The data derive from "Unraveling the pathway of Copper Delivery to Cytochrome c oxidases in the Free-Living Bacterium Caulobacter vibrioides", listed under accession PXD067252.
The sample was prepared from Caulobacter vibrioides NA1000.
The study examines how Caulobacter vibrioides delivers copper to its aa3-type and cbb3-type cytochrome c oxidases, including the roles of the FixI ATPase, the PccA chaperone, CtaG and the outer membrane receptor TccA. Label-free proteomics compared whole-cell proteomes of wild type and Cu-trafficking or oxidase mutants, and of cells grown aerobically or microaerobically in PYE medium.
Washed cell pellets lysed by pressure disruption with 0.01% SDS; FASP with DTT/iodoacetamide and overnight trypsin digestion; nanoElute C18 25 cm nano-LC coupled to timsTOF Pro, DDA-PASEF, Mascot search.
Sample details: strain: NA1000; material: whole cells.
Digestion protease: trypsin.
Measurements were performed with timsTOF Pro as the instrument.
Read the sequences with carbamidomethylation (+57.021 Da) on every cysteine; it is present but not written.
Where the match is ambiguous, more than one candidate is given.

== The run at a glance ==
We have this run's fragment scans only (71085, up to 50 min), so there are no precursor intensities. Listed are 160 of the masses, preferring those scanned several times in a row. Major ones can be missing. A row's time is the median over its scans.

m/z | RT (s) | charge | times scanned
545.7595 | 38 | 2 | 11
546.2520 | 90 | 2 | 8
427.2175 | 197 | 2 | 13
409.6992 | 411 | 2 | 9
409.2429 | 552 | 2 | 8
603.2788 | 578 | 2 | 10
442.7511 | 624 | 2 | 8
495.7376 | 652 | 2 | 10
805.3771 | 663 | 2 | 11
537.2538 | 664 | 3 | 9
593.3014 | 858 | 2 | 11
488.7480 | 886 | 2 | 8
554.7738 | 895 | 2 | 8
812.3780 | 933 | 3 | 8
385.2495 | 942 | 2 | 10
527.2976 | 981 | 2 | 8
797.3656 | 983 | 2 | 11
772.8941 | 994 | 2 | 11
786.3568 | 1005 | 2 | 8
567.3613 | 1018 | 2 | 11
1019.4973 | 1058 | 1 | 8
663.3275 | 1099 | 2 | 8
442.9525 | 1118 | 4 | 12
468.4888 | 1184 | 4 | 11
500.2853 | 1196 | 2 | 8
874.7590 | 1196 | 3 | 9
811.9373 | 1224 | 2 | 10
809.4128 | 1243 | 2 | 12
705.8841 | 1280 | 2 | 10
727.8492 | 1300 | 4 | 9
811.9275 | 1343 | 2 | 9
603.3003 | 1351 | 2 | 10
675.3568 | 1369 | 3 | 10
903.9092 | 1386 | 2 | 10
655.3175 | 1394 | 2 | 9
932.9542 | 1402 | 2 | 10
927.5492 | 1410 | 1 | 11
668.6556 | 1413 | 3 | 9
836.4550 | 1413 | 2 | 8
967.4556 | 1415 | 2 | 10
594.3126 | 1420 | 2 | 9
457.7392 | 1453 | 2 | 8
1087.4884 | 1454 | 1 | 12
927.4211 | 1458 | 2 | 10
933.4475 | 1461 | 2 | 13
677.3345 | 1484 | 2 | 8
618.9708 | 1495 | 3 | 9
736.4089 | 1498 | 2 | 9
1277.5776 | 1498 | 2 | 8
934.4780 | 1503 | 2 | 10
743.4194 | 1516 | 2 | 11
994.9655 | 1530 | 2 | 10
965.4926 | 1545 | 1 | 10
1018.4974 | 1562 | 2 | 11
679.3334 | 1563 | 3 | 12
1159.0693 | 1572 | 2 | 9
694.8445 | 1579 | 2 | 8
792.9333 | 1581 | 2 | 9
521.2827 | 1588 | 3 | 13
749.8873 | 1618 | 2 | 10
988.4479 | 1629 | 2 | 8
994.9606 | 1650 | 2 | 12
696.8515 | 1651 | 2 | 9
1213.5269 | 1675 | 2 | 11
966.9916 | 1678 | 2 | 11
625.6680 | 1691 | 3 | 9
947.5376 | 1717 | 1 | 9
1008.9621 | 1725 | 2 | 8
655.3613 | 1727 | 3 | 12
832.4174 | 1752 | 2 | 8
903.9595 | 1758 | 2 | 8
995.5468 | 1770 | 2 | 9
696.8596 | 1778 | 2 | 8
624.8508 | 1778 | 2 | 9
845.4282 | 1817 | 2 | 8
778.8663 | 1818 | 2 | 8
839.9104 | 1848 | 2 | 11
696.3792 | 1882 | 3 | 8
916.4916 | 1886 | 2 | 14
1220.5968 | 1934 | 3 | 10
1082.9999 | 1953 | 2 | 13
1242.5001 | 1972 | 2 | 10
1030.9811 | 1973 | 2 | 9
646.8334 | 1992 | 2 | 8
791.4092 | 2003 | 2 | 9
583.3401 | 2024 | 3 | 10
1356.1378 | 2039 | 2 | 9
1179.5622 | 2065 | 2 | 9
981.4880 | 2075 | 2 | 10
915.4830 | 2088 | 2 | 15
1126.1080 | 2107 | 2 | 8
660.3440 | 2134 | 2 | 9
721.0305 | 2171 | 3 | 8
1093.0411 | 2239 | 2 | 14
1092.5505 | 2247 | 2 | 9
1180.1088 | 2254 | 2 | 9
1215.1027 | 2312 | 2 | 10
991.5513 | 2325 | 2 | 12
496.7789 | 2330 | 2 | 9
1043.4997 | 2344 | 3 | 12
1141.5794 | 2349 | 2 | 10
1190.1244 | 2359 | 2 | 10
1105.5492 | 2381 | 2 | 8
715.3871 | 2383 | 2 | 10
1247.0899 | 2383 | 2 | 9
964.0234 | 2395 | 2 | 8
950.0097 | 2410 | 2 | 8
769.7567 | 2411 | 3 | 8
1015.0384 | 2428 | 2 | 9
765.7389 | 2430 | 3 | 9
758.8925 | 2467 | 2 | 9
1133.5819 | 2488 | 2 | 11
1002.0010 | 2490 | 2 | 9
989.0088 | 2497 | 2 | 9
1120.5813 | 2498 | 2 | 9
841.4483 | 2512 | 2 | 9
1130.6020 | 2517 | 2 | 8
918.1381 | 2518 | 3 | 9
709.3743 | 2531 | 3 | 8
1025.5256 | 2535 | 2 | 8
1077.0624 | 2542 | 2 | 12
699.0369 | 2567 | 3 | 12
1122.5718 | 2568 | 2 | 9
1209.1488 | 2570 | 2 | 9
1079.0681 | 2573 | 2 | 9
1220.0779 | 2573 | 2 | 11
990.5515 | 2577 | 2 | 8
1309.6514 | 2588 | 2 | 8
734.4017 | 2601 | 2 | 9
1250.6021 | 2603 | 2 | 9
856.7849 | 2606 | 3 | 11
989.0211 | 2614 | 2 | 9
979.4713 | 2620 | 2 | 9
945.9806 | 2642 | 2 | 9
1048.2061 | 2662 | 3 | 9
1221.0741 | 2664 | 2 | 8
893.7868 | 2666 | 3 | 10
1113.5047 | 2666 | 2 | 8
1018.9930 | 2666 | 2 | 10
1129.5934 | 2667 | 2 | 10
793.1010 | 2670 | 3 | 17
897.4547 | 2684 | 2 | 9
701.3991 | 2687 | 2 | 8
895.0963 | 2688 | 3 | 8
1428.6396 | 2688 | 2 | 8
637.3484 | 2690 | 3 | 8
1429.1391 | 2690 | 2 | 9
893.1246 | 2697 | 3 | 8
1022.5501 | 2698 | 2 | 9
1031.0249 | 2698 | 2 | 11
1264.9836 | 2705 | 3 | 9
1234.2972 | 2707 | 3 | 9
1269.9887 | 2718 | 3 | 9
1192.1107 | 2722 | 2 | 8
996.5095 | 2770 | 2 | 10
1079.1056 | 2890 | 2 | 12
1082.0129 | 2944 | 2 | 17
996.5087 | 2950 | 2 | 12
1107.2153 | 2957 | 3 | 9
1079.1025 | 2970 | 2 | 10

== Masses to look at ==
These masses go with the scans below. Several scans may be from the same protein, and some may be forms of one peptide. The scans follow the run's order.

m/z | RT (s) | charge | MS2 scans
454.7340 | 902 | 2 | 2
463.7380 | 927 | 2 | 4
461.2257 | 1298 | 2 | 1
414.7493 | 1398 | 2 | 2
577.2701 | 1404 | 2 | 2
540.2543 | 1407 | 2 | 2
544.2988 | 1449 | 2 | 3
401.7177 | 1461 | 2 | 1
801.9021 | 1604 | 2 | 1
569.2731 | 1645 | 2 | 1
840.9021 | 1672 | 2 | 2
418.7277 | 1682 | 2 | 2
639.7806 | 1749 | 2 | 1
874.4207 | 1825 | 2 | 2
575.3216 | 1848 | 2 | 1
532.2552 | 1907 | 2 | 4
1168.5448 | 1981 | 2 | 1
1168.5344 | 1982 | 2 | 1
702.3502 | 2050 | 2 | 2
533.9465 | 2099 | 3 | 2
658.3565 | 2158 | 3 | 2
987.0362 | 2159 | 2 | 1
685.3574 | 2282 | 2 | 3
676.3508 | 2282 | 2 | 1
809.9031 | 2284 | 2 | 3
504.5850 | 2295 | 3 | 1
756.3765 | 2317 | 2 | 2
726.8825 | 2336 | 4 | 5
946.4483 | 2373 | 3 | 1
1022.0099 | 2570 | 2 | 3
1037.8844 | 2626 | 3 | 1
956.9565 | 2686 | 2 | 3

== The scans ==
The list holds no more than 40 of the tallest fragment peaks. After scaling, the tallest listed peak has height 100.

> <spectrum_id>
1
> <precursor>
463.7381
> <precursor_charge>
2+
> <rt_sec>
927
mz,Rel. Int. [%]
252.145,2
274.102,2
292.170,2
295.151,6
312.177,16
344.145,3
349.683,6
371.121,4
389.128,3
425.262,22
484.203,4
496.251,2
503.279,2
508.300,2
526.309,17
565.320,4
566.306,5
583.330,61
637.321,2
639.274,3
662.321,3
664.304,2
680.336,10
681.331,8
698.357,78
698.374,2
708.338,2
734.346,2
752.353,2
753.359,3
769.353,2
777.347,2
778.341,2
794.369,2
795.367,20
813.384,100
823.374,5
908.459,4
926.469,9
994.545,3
Putative peptide: LDDGTLHR (prob. 0.99)
Fragment assignments: 274.10 int. DGT, 292.17 y5^2, 295.15 y2-NH3, 312.18 y2, 344.15 b3, 349.68 y6^2, 389.13 int. DDGT, 425.26 y3, 484.20 b5-H2O, 508.30 y4-H2O, 526.31 y4, 565.32 y5-H2O, 566.31 y5-NH3, 583.33 y5, 681.33 y6-NH3, 698.36 y6, 734.35 b7-H2O, 752.35 b7, 795.37 y7-H2O, 813.38 y7, 926.47 precursor

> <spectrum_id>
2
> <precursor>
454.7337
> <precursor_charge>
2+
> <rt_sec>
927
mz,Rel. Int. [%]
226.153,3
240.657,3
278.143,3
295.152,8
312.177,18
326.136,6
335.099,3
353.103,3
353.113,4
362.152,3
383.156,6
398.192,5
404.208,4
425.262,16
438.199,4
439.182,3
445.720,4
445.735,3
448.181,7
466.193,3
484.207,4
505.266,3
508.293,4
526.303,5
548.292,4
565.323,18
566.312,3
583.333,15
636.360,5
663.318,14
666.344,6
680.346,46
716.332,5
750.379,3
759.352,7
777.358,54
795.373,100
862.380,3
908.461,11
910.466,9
Compared with scan 1, this peptide measures about 18.01 Da lighter. The peaks in common include that scan's y2, y3, y4 and y5. Shifted by that mass: scan 1's b3 to 326.14, y6 to 680.35, y7 to 795.37.
Putative peptide: LDD[-18.0106]GTLHR (prob. 0.75); LDDGT[-18.0106]LHR (prob. 0.10)
These differ only in where the modification sits.
Fragment assignments for the first candidate: 295.15 y2-NH3, 312.18 y2, 326.14 b3, 383.16 b4, 398.19 y7^2, 425.26 y3, 445.72 precursor-H2O^2, 466.19 b5-H2O, 484.21 b5, 508.29 y4-H2O, 526.30 y4, 565.32 y5-H2O, 566.31 y5-NH3, 583.33 y5, 663.32 y6-NH3, 680.35 y6, 716.33 b7-H2O, 777.36 y7-H2O, 795.37 y7, 908.46 precursor

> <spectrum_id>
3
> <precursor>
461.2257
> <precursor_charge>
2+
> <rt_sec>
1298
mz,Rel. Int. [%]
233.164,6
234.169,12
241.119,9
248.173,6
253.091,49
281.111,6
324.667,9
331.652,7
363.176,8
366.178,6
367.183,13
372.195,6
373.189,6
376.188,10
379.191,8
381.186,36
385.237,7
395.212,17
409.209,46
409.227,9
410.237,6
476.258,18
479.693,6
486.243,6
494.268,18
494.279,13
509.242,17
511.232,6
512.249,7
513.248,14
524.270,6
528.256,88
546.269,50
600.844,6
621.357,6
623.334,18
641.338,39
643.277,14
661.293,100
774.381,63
Putative peptide: FIDHKFD (prob. 0.99)
Fragment assignments: 233.16 a2, 281.11 y2, 366.18 int. IDH, 376.19 b3, 409.21 y3, 513.25 b4, 528.26 y4-H2O, 546.27 y4, 623.33 b5-H2O, 641.34 b5, 643.28 y5-H2O, 661.29 y5, 774.38 y6

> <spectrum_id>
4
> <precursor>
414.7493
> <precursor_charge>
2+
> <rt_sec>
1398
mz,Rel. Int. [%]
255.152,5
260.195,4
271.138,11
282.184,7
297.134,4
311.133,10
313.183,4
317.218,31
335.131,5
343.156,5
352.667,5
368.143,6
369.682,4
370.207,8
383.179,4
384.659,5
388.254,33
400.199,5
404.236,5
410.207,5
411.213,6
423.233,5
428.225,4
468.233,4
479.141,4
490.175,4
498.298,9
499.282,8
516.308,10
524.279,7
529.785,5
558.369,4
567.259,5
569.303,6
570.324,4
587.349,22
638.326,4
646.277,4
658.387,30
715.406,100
Putative peptide: LGAAQAGLK (prob. 0.99)
Fragment assignments: 260.20 y2, 271.14 int. AAQ, 313.18 b4, 317.22 y3, 370.21 int. QAGL, 388.25 y4, 423.23 b5-H2O, 499.28 y5-NH3, 516.31 y5, 569.30 b7, 570.32 y6-NH3, 587.35 y6, 658.39 y7, 715.41 y8

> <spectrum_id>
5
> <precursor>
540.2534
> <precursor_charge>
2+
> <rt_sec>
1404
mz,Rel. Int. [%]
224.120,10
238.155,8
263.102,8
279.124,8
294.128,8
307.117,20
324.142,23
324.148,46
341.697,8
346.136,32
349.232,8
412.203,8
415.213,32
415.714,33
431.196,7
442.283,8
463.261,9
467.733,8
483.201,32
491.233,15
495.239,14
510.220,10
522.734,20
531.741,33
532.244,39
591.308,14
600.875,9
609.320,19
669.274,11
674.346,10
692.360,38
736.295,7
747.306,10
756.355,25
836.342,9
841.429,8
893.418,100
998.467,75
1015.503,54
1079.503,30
Putative peptide: WHM[+15.9949]FDTVK (prob. 0.90)
Fragment assignments: 324.15 b2, 531.74 precursor-NH3^2, 532.24 precursor-NH3^2 iso1, 591.31 y5-H2O, 609.32 y5, 669.27 b5-CH4SO, 692.36 y6-CH4SO, 756.36 y6, 893.42 y7, 1079.50 precursor

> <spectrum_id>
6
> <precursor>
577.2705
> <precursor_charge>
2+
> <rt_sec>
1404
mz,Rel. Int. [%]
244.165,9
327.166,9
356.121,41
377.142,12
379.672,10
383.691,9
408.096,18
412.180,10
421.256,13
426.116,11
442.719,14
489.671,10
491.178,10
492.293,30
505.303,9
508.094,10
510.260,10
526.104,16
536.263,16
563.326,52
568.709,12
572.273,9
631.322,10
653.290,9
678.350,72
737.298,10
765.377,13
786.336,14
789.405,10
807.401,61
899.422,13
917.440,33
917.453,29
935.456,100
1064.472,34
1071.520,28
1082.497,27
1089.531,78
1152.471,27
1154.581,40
Putative peptide: AM[+15.9949]QEDAAVFR (prob. 0.99)
Fragment assignments: 412.18 b4-CH4SO, 421.26 y3, 492.29 y4, 563.33 y5, 678.35 y6, 807.40 y7, 917.45 y8-H2O, 935.46 y8, 1064.47 y9-H2O, 1082.50 y9

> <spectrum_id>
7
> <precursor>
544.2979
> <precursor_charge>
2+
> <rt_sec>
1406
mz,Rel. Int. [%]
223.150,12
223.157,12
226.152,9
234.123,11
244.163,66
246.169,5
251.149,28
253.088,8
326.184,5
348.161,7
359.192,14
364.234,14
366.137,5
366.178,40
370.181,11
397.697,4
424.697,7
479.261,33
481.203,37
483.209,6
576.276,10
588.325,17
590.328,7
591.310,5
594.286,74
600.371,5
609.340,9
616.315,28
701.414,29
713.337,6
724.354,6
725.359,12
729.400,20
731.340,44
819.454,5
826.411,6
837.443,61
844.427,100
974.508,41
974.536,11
Putative peptide: LHLDHLDPK (prob. 0.99)
Fragment assignments: 223.16 a2, 226.15 y2-H2O, 244.16 y2, 251.15 b2, 359.19 y3, 364.23 b3, 366.18 int. HLD, 479.26 b4, 481.20 int. DHLD, 588.33 a5, 609.34 y5, 616.32 b5, 724.35 y6, 729.40 b6, 826.41 b7-H2O, 837.44 y7, 844.43 b7, 974.51 y8

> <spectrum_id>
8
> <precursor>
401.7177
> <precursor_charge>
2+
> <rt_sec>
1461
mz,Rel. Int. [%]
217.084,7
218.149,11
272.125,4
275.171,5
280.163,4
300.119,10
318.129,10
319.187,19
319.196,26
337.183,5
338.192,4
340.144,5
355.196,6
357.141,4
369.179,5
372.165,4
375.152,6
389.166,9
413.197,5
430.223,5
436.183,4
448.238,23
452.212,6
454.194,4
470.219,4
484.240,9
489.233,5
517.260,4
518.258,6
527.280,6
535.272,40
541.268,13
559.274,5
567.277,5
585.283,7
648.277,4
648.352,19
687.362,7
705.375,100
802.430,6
Putative peptide: PGISETAK (prob. 0.99)
Fragment assignments: 218.15 y2, 300.12 int. SET-H2O, 318.13 int. SET, 319.20 y3, 337.18 b4-H2O, 355.20 b4, 389.17 int. SETA, 430.22 y4-H2O, 448.24 y4, 484.24 b5, 517.26 y5-H2O, 535.27 y5, 567.28 b6-H2O, 585.28 b6, 648.35 y6, 687.36 y7-H2O, 705.38 y7, 802.43 precursor

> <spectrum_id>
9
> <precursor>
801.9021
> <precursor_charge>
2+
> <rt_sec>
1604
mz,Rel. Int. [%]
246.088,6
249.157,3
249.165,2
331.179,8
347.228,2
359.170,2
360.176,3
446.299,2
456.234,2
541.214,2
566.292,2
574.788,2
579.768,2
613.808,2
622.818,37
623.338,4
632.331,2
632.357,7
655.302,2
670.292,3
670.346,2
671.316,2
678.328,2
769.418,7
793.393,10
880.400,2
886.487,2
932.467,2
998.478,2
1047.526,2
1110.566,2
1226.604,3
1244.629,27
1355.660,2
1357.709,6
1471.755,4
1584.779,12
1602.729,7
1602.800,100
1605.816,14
Putative peptide: MGGIPTNYHGEVVTK (prob. 0.99)
Fragment assignments: 246.09 b3, 331.18 a4, 347.23 y3, 359.17 b4, 446.30 y4, 456.23 b5, 613.81 y11-H2O^2, 622.82 y11^2, 632.36 y6, 670.29 int. PTNYHG, 670.35 y12-H2O^2, 671.32 b7, 678.33 b13^2, 769.42 y7, 793.39 precursor-NH3^2, 932.47 y8, 1226.60 y11-H2O, 1244.63 y11, 1355.66 b13, 1357.71 y12, 1471.76 y14, 1602.80 precursor

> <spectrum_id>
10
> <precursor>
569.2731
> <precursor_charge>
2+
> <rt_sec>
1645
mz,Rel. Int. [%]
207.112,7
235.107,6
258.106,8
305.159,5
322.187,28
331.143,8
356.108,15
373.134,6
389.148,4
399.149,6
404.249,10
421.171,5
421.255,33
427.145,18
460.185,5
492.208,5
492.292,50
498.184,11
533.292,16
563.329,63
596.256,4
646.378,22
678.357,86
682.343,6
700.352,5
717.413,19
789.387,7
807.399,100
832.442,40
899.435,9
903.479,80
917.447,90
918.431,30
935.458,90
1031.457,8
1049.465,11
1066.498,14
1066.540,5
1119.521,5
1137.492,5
Compared with scan 6, the neutral mass is about 15.99 Da lighter. The peaks in common include scan 6's y3, y4, y5, y6, y7 and y8. Shifted by that mass: scan 6's y9 to 1066.50.
Putative peptide: AMQEDAAVFR (prob. 0.99)
Fragment assignments: 258.11 int. QE, 305.16 y2-NH3, 322.19 y2, 331.14 b3, 373.13 int. QED, 389.15 int. MQE, 421.26 y3, 460.19 b4, 492.29 y4, 563.33 y5, 678.36 y6, 789.39 y7-H2O, 807.40 y7, 917.45 y8-H2O, 918.43 y8-NH3, 935.46 y8, 1049.47 y9-NH3, 1066.50 y9

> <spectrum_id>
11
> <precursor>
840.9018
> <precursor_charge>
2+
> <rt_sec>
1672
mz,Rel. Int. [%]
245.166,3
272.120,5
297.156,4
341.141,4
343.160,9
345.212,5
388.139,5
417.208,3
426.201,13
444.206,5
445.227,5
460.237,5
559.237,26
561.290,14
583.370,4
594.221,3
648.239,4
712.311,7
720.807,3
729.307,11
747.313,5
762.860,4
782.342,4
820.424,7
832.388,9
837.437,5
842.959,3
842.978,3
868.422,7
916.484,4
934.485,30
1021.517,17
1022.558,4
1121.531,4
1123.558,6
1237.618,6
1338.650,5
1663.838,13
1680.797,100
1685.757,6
Putative peptide: VGDATDTSPYITDTPK (prob. 0.99)
Fragment assignments: 272.12 b3, 343.16 b4, 345.21 y3, 426.20 b5-H2O, 444.21 b5, 460.24 y4, 559.24 b6, 561.29 y5, 729.31 b8-H2O, 747.31 b8, 762.86 y14^2, 820.42 y7-NH3, 832.39 precursor-NH3^2, 837.44 y7, 916.48 y8-H2O, 934.49 y8, 1021.52 y9, 1237.62 y11, 1338.65 y12, 1680.80 precursor

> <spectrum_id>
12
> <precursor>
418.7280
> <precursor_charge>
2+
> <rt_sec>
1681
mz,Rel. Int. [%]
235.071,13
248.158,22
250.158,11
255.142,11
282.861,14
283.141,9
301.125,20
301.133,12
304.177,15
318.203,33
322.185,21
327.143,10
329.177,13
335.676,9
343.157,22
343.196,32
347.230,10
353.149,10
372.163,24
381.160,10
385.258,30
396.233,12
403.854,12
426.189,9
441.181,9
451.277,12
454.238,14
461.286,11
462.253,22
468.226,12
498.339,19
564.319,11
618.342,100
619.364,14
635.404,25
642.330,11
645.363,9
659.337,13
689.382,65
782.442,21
Putative peptide: FAGVDVTK (prob. 0.99)
Fragment assignments: 248.16 y2, 343.16 int. AGVD, 347.23 y3, 462.25 y4, 618.34 y6, 689.38 y7

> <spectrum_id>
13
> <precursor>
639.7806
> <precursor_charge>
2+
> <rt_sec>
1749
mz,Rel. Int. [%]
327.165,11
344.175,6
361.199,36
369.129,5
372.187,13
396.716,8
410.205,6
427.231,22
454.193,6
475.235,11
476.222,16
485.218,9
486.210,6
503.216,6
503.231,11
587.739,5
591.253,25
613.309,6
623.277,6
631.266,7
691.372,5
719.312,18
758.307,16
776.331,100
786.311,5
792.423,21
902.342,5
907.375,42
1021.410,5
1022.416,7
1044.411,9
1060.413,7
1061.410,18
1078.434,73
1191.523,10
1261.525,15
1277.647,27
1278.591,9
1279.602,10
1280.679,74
Putative peptide: SLGNMGQDDWR (prob. 0.99)
Fragment assignments: 344.18 y2-NH3, 361.20 y2, 372.19 b4, 454.19 y7^2, 475.24 a5, 476.22 y3, 485.22 b5-H2O, 486.21 b5-NH3, 503.23 b5, 591.25 y4, 631.27 precursor-NH3^2, 719.31 y5, 776.33 y6, 786.31 b8-NH3, 907.38 y7, 1021.41 y8, 1060.41 y9-H2O, 1061.41 y9-NH3, 1078.43 y9, 1191.52 y10

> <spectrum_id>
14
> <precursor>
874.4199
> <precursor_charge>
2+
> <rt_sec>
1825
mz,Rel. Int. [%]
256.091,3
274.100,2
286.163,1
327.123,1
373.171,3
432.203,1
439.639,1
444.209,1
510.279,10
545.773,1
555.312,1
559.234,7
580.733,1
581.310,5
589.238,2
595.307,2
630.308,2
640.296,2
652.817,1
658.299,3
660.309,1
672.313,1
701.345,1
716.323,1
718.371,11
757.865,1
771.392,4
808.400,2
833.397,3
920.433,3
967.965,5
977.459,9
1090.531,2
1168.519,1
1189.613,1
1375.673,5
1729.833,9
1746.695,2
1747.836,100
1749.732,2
Putative peptide: DVQTDAHLARFDGFR (prob. 0.35)
Fragment assignments: 432.20 b8-NH3^2, 444.21 b4, 545.77 b10-NH3^2, 559.23 b5, 595.31 y10^2, 652.82 y11^2, 808.40 y14-NH3^2, 1090.53 b10-NH3, 1189.61 y10, 1747.84 precursor

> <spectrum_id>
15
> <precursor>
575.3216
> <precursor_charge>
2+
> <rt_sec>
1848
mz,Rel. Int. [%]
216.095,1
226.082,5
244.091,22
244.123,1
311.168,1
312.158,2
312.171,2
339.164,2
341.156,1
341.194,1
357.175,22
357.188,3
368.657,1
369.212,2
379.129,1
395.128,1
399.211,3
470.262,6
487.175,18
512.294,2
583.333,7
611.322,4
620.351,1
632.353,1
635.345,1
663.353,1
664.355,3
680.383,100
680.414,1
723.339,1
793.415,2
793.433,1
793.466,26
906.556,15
Putative peptide: DQILPALSHR (prob. 0.99)
Fragment assignments: 216.10 a2, 226.08 b2-H2O, 244.09 b2, 339.16 b3-H2O, 357.18 b3, 369.21 int. PALS, 399.21 y3, 470.26 b4, 512.29 y4, 583.33 y5, 620.35 b6-H2O, 663.35 y6-NH3, 680.38 y6, 793.47 y7, 906.56 y8

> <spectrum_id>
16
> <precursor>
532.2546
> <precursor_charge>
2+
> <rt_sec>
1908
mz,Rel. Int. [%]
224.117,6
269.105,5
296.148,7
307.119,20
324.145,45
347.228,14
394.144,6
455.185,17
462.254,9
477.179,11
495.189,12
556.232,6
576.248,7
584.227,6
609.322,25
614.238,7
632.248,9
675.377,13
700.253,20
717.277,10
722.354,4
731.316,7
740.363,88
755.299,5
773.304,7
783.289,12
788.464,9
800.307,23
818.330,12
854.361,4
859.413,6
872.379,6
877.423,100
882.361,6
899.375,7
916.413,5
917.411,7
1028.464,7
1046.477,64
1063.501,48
Relative to scan 5, the neutral mass is about 16.00 Da lighter. The peaks in common include that scan's b2 and y5. Shifted by that mass: that scan's y6 to 740.36, y7 to 877.42.
Putative peptide: WHMFDTVK (prob. 0.99)
Fragment assignments: 269.11 int. HM, 296.15 a2, 324.15 b2, 347.23 y3, 394.14 int. MFD, 455.19 b3, 462.25 y4, 495.19 int. MFDT, 609.32 y5, 717.28 b5, 722.35 y6-H2O, 740.36 y6, 818.33 b6, 859.41 y7-H2O, 877.42 y7, 1063.50 precursor

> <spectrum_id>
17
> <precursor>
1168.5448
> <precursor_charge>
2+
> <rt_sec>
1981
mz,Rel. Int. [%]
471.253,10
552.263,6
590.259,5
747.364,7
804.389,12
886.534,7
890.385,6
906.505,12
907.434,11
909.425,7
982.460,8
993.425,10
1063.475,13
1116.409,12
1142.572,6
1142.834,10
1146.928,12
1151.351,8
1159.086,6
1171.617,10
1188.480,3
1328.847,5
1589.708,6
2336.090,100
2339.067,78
Putative peptide: ATSNPYIGDGSPTPAPGDFSQTR (prob. 0.60)
Fragment assignments: 747.36 b7, 804.39 b8, 890.39 y8-NH3, 907.43 y8, 1063.48 b11, 1589.71 y16, 2336.09 precursor

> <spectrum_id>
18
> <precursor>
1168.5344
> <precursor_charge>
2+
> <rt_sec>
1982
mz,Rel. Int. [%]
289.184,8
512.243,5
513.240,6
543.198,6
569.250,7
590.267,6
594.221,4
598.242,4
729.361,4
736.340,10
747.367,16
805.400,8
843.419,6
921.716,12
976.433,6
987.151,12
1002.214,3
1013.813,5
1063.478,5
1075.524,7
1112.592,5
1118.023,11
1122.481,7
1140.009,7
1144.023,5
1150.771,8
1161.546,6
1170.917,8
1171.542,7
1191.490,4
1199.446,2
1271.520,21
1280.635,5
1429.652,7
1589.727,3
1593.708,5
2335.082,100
Putative peptide: ATSNPYIGDGSPTPAPGDFSQTR (prob. 0.60)
Fragment assignments: 729.36 b7-H2O, 736.34 y6-NH3, 747.37 b7, 976.43 b10, 1063.48 b11, 1075.52 y10, 1429.65 b15, 1589.73 y16

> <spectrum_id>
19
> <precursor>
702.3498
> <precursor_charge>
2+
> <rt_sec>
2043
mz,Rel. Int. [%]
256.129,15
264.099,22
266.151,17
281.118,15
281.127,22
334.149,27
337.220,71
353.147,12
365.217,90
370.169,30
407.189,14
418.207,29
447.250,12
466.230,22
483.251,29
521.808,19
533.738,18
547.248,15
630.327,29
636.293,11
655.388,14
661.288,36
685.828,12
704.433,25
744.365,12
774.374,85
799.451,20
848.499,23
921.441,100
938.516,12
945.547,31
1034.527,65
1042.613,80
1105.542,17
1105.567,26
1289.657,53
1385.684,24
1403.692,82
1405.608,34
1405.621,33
Putative peptide: NPSALFLNEGGER (prob. 0.99)
Fragment assignments: 256.13 int. PSA, 281.13 b3-H2O, 353.15 b4-NH3, 370.17 b4, 418.21 y4, 466.23 b5-NH3, 483.25 b5, 547.25 y5, 630.33 b6, 661.29 y6, 774.37 y7, 921.44 y8, 1034.53 y9, 1105.57 y10, 1289.66 y12, 1403.69 precursor

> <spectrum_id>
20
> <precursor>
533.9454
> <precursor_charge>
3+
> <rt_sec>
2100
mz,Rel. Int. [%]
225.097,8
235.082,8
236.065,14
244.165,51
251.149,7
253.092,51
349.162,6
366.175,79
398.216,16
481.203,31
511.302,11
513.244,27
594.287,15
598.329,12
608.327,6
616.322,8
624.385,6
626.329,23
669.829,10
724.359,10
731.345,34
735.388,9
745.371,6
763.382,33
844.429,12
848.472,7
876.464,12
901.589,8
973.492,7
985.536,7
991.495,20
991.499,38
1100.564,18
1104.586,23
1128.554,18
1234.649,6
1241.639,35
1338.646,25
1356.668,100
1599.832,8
Relative to scan 7, this peptide measures about 512.23 Da heavier. The peaks in common include scan 7's y2 and y6. Shifted by that mass: scan 7's b2 to 763.38 (b6 here), b3 to 876.46 (b7 here), b4 to 991.50 (b8 here), b5 to 1128.55 (b9 here), b6 to 1241.64 (b10 here).
Putative peptide: DHIFLHLDHLDPK (prob. 0.99)
Fragment assignments: 225.10 a2, 235.08 b2-H2O, 244.17 y2, 251.15 int. HI, 253.09 b2, 366.18 b3, 398.22 int. HIF, 481.20 int. DHLD, 511.30 int. HIFL, 513.24 b4, 598.33 a5, 626.33 b5, 669.83 b11-H2O^2, 724.36 y6, 735.39 a6, 745.37 b6-H2O, 763.38 b6, 848.47 a7, 876.46 b7, 973.49 b8-H2O, 991.50 b8, 1100.56 a9, 1128.55 b9, 1234.65 y10, 1241.64 b10, 1338.65 b11-H2O, 1356.67 b11

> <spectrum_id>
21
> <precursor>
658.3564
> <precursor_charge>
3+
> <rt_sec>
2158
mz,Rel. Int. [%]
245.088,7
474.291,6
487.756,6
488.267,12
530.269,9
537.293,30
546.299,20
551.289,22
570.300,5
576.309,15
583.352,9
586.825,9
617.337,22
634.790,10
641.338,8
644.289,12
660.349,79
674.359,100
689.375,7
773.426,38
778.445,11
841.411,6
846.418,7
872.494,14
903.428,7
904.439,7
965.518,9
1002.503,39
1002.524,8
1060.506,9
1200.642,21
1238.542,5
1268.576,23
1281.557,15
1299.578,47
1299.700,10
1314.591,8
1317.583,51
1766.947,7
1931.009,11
Putative peptide: FIDHKFDVVVVGAGGSGLR (prob. 0.90)
Fragment assignments: 546.30 y6, 551.29 b9^2, 617.34 y7, 641.34 b5, 674.36 y8, 773.43 y9, 872.49 y10, 903.43 b7, 904.44 b7 iso1, 1002.50 b8, 1200.64 b10, 1299.70 b11

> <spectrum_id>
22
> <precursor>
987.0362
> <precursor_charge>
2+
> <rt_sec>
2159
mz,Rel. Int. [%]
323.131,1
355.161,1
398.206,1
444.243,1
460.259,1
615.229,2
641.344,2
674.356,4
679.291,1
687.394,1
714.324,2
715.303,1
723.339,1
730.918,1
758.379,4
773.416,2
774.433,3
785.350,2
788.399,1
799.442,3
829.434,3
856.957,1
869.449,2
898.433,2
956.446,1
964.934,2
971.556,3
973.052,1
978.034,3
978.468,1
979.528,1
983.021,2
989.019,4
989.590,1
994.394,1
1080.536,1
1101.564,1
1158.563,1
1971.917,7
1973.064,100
Same neutral mass as scan 21, at another charge and at about the same time. Shared peaks include scan 21's b5, y8 and y9.
Putative peptide: FIDHKFDVVVVGAGGSGLR (prob. 0.90)
Fragment assignments: 641.34 b5, 674.36 y8, 730.92 y15^2, 773.42 y9, 788.40 b6, 799.44 y16^2, 856.96 y17^2, 971.56 y11, 978.03 precursor-H2O^2, 1101.56 b9, 1973.06 precursor

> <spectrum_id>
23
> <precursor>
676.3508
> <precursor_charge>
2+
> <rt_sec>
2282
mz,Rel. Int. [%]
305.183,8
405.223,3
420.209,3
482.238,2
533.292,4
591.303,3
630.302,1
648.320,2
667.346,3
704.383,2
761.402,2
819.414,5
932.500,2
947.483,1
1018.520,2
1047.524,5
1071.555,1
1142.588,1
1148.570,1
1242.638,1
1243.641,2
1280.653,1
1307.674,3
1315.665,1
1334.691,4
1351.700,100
Putative peptide: HT[-18.0106]LAWLDLDTGK (prob. 0.85)
Fragment assignments: 305.18 y3, 405.22 b4, 420.21 y4, 533.29 y5, 591.30 b5, 630.30 y6-H2O, 648.32 y6, 667.35 precursor-H2O^2, 704.38 b6, 761.40 y7, 819.41 b7, 932.50 b8, 947.48 y8, 1018.52 y9, 1047.52 b9, 1148.57 b10, 1351.70 precursor

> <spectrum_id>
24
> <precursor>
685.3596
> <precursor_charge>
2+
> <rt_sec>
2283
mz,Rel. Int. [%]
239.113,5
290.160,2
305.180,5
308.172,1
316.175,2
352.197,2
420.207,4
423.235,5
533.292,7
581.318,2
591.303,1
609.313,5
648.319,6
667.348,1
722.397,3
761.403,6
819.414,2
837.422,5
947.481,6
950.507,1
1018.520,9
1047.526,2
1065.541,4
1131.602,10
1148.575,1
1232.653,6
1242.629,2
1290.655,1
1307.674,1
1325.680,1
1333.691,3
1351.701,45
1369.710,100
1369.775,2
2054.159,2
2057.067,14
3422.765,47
Compared with scan 23, the neutral mass is about 18.02 Da heavier. Shared peaks include that scan's y3, y4, y5, y6, y7, y8 and y9. Shifted by that mass: scan 23's b4 to 423.24, b5 to 609.31, b6 to 722.40, b7 to 837.42, b8 to 950.51.
Putative peptide: HTLAWLDLDTGK (prob. 0.99)
Fragment assignments: 239.11 b2, 305.18 y3, 352.20 b3, 420.21 y4, 423.24 b4, 533.29 y5, 581.32 a5, 591.30 b5-H2O, 609.31 b5, 648.32 y6, 722.40 b6, 761.40 y7, 819.41 b7-H2O, 837.42 b7, 947.48 y8, 950.51 b8, 1018.52 y9, 1047.53 b9-H2O, 1065.54 b9, 1131.60 y10, 1148.58 b10-H2O, 1232.65 y11, 1369.71 precursor

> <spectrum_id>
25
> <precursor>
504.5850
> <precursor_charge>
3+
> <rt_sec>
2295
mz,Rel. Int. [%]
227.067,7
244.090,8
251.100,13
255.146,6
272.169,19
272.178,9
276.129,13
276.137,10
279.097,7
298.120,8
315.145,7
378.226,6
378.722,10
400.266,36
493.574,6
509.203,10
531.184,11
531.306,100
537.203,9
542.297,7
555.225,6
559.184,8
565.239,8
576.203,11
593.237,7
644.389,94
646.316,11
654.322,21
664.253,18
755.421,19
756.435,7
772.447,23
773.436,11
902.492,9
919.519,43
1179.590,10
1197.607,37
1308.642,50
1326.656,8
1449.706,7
Putative peptide: WQDYFQLMKPR (prob. 0.99)
Fragment assignments: 244.09 int. QD, 251.10 int. DY-CO, 255.15 y2-NH3, 272.17 y2, 279.10 int. DY, 298.12 b2-NH3, 315.15 b2, 400.27 y3, 531.31 y4, 565.24 a4, 576.20 b4-NH3, 593.24 b4, 644.39 y5, 654.32 y10-H2O^2, 755.42 y6-NH3, 772.45 y6, 902.49 y7-NH3, 919.52 y7, 1179.59 y9-H2O, 1197.61 y9, 1308.64 y10-NH3

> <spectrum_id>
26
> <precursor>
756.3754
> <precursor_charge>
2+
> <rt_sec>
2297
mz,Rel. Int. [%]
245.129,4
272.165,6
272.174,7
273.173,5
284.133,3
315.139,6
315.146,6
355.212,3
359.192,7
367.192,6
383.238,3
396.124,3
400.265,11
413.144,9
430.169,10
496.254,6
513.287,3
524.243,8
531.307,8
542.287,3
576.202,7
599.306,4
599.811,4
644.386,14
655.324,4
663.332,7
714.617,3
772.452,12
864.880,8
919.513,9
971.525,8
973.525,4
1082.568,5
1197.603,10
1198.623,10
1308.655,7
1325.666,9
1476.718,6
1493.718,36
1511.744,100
Same neutral mass as scan 25, at another charge and at about the same time. Recurring here: that scan's b2, y2, y3, y4, y5, y6, y7 and y9.
Putative peptide: WQDYFQLMKPR (prob. 0.99)
Fragment assignments: 272.17 y2, 315.15 b2, 383.24 y3-NH3, 400.27 y3, 413.14 b3-NH3, 430.17 b3, 531.31 y4, 576.20 b4-NH3, 599.31 y9^2, 599.81 y9^2 iso1, 644.39 y5, 663.33 y10^2, 772.45 y6, 919.51 y7, 1082.57 y8, 1197.60 y9, 1308.66 y10-NH3, 1325.67 y10, 1511.74 precursor

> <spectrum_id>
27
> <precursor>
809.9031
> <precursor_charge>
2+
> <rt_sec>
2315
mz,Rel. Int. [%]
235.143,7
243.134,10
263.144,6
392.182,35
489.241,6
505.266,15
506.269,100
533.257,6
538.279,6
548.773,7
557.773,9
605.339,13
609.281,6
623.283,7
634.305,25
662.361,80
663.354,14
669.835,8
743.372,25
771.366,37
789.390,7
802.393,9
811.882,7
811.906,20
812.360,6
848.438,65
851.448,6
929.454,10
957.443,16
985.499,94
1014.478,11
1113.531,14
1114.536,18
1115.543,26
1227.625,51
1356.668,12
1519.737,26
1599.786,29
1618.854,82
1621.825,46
Putative peptide: VYELEHWGVPFSR (prob. 0.99)
Fragment assignments: 235.14 a2, 243.13 int. EL, 392.18 b3, 489.24 y4-NH3, 505.27 b4, 506.27 y4, 548.77 y9-H2O^2, 557.77 y9^2, 605.34 y5, 634.31 b5, 662.36 y6, 669.84 y11-H2O^2, 743.37 a6, 771.37 b6, 848.44 y7, 929.45 a7, 957.44 b7, 985.50 y8, 1014.48 b8, 1113.53 b9, 1114.54 y9, 1115.54 y9 iso1, 1227.63 y10, 1356.67 y11, 1519.74 y12

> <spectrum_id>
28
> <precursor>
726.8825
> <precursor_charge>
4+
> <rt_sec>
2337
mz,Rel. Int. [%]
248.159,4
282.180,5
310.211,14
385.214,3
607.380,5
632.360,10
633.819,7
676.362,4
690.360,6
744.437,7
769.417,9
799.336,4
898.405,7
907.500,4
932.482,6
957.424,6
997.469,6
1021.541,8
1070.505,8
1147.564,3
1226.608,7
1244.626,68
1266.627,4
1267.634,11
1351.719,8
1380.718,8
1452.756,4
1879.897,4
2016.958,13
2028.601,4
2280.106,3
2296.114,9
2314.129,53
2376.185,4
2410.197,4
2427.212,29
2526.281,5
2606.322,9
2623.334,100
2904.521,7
Against scan 9, this peptide measures about 1301.71 Da heavier. Shared peaks include that scan's y6, y7, y8 and y11.
Putative peptide: APIPVLPTVHYNMGGIPTNYHGEVVTK (prob. 0.90)
Fragment assignments: 248.16 y2, 282.18 b3, 310.21 int. IPV, 385.21 y7^2, 607.38 int. PVLPTV, 632.36 y6, 769.42 y7, 932.48 y8, 1147.56 y10, 1226.61 y11-H2O, 1244.63 y11, 1452.76 precursor^2, 1879.90 y17, 2016.96 y18, 2296.11 y21-H2O, 2314.13 y21, 2410.20 y22-NH3, 2427.21 y22, 2526.28 y23, 2606.32 y24-NH3, 2623.33 y24, 2904.52 precursor

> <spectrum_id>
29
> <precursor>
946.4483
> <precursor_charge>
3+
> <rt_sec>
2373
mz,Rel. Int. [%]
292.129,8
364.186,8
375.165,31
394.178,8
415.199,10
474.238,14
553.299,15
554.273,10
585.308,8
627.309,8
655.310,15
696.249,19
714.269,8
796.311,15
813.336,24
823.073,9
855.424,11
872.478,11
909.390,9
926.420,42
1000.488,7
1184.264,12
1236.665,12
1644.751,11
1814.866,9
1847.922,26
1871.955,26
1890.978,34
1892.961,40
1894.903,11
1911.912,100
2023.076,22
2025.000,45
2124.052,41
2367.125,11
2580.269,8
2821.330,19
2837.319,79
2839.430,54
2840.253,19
Putative peptide: SGDNPDQVIPGLM[+15.9949]AVGEAACVSVHGANR (prob. 0.90)
Fragment assignments: 415.20 int. PGLM[+15.9949], 553.30 int. PDQVI, 554.27 y5, 585.31 int. PGLM[+15.9949]AV, 655.31 y13-H2O^2, 696.25 b7-H2O, 714.27 b7, 796.31 b8-NH3, 813.34 b8, 909.39 b9-NH3, 926.42 b9, 1644.75 y16, 1814.87 y18, 1847.92 y19-CH4SO, 1894.90 y19-NH3, 1911.91 y19, 2025.00 y20, 2124.05 y21, 2367.13 y23, 2837.32 precursor

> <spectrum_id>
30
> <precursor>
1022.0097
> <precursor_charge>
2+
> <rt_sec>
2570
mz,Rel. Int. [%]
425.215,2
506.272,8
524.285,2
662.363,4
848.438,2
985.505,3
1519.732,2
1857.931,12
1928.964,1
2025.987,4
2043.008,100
Relative to scan 27, the neutral mass is about 424.21 Da heavier. The peaks in common include scan 27's y4, y6, y7, y8 and y12.
Putative peptide: NAPAAVYELEHWGVPFSR (prob. 0.90)
Fragment assignments: 425.22 b5, 506.27 y4, 524.29 b6, 662.36 y6, 848.44 y7, 985.51 y8, 1519.73 y12, 1857.93 y16, 1928.96 y17, 2043.01 precursor

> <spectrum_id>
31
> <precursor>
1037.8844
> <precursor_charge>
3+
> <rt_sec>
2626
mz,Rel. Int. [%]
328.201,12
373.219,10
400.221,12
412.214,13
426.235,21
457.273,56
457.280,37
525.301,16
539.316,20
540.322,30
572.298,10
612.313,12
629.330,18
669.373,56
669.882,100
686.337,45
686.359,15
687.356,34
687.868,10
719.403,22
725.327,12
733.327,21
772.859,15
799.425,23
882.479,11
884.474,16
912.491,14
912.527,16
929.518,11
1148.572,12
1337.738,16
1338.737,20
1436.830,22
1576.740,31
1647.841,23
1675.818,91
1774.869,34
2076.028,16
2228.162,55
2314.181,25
Putative peptide: ILTGVDEFDRVCGGGVVPGSALLIGGDPGVGK (prob. 0.90)
Fragment assignments: 400.22 y9^2, 426.24 int. PGSAL, 457.28 y5, 539.32 int. PGSALL, 572.30 y6, 629.33 y7, 669.37 y15^2, 686.34 y8, 799.43 y9, 912.53 y10, 1148.57 b23-NH3^2, 1337.74 y15, 1338.74 y15 iso1, 1436.83 y16, 1576.74 b15, 1675.82 b16, 1774.87 b17

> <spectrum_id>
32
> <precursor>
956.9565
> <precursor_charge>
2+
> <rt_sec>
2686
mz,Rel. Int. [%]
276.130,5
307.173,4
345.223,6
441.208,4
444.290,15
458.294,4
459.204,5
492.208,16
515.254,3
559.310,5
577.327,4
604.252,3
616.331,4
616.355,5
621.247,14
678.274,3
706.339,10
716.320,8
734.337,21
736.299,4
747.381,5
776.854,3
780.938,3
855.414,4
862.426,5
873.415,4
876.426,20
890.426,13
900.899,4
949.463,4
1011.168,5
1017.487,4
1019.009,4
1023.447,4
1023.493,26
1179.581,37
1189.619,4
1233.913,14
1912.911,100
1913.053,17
Putative peptide: FGATDEIGVFEMGDVGLR (prob. 0.99)
Fragment assignments: 276.13 b3, 345.22 y3, 444.29 y4, 459.20 int. TDEI, 492.21 b5, 559.31 y5, 616.33 y6, 621.25 b6, 706.34 a7, 716.32 b7-H2O, 734.34 b7, 747.38 y7, 862.43 a9, 876.43 y8, 890.43 b9, 1023.49 y9, 1179.58 y11, 1912.91 precursor

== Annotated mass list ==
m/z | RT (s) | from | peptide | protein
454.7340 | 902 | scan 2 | LDD[-18.0106]GTLHR (site uncertain) | Succinate dehydrogenase flavoprotein subunit (A0A0H3CCQ9)
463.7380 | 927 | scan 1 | LDDGTLHR | Succinate dehydrogenase flavoprotein subunit (A0A0H3CCQ9)
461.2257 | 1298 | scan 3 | FIDHKFD | Succinate dehydrogenase flavoprotein subunit (A0A0H3CCQ9)
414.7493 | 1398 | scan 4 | LGAAQAGLK | Succinate dehydrogenase flavoprotein subunit (A0A0H3CCQ9)
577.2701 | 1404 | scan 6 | AM[+15.9949]QEDAAVFR | Succinate dehydrogenase flavoprotein subunit (A0A0H3CCQ9)
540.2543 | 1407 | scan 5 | WHM[+15.9949]FDTVK | Succinate dehydrogenase flavoprotein subunit (A0A0H3CCQ9)
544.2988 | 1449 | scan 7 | LHLDHLDPK | Succinate dehydrogenase flavoprotein subunit (A0A0H3CCQ9)
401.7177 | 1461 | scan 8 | PGISETAK | Succinate dehydrogenase flavoprotein subunit (A0A0H3CCQ9)
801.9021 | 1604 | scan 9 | MGGIPTNYHGEVVTK | Succinate dehydrogenase flavoprotein subunit (A0A0H3CCQ9)
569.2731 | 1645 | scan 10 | AMQEDAAVFR | Succinate dehydrogenase flavoprotein subunit (A0A0H3CCQ9)
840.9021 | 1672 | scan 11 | VGDATDTSPYITDTPK | Secreted pectate lyase-family protein (A0A0H3C9J7)
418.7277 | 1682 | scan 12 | FAGVDVTK | Succinate dehydrogenase flavoprotein subunit (A0A0H3CCQ9)
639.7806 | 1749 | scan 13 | SLGNMGQDDWR | Succinate dehydrogenase flavoprotein subunit (A0A0H3CCQ9)
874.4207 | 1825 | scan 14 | DVQTDAHLARFDGFR (only a guess) | a variant or close relative of Succinate dehydrogenase flavoprotein subunit (A0A0H3CCQ9), if the peptide is right
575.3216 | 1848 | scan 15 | DQILPALSHR | protein-glutamate O-methyltransferase (A0A0H3CBZ1)
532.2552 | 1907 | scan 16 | WHMFDTVK | Succinate dehydrogenase flavoprotein subunit (A0A0H3CCQ9)
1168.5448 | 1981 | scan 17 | ATSNPYIGDGSPTPAPGDFSQTR (uncertain) | Secreted pectate lyase-family protein (A0A0H3C9J7), if the peptide is right
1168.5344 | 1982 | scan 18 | ATSNPYIGDGSPTPAPGDFSQTR (uncertain) | Secreted pectate lyase-family protein (A0A0H3C9J7), if the peptide is right
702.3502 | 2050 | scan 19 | NPSALFLNEGGER | radA
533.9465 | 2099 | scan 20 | DHIFLHLDHLDPK | Succinate dehydrogenase flavoprotein subunit (A0A0H3CCQ9)
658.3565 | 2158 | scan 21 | FIDHKFDVVVVGAGGSGLR | Succinate dehydrogenase flavoprotein subunit (A0A0H3CCQ9)
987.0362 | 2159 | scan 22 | FIDHKFDVVVVGAGGSGLR | Succinate dehydrogenase flavoprotein subunit (A0A0H3CCQ9)
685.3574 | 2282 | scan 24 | HTLAWLDLDTGK | Succinate dehydrogenase flavoprotein subunit (A0A0H3CCQ9)
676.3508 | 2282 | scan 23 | HT[-18.0106]LAWLDLDTGK | Succinate dehydrogenase flavoprotein subunit (A0A0H3CCQ9)
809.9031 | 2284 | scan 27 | VYELEHWGVPFSR | Succinate dehydrogenase flavoprotein subunit (A0A0H3CCQ9)
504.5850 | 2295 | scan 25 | WQDYFQLMKPR | coxE
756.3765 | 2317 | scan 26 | WQDYFQLMKPR | coxE
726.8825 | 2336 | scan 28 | APIPVLPTVHYNMGGIPTNYHGEVVTK | Succinate dehydrogenase flavoprotein subunit (A0A0H3CCQ9)
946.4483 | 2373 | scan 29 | SGDNPDQVIPGLM[+15.9949]AVGEAACVSVHGANR | Succinate dehydrogenase flavoprotein subunit (A0A0H3CCQ9)
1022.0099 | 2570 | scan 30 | NAPAAVYELEHWGVPFSR | Succinate dehydrogenase flavoprotein subunit (A0A0H3CCQ9)
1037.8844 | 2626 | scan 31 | ILTGVDEFDRVCGGGVVPGSALLIGGDPGVGK | radA
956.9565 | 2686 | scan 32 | FGATDEIGVFEMGDVGLR | radA

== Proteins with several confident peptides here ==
- Scans 1, 2, 3, 4, 5, 6, 7, 8, 9, 10, 12, 13, 16, 20, 21, 22, 23, 24, 27, 28, 29 and 30: 17 peptides of Succinate dehydrogenase flavoprotein subunit (CCNA_03642, A0A0H3CCQ9). These scans cover residues 6-24, 27-35, 59-77, 94-111, 187-194, 310-322, 329-336, 338-400, 467-476 and 557-568 of its 595 residues. Scan 14 may belong here too.
- Scans 19, 31 and 32: 3 peptides of DNA repair protein RadA (radA, A0A0H3C7A4). These scans cover residues 71-102, 256-273 and 277-289 of its 460 residues.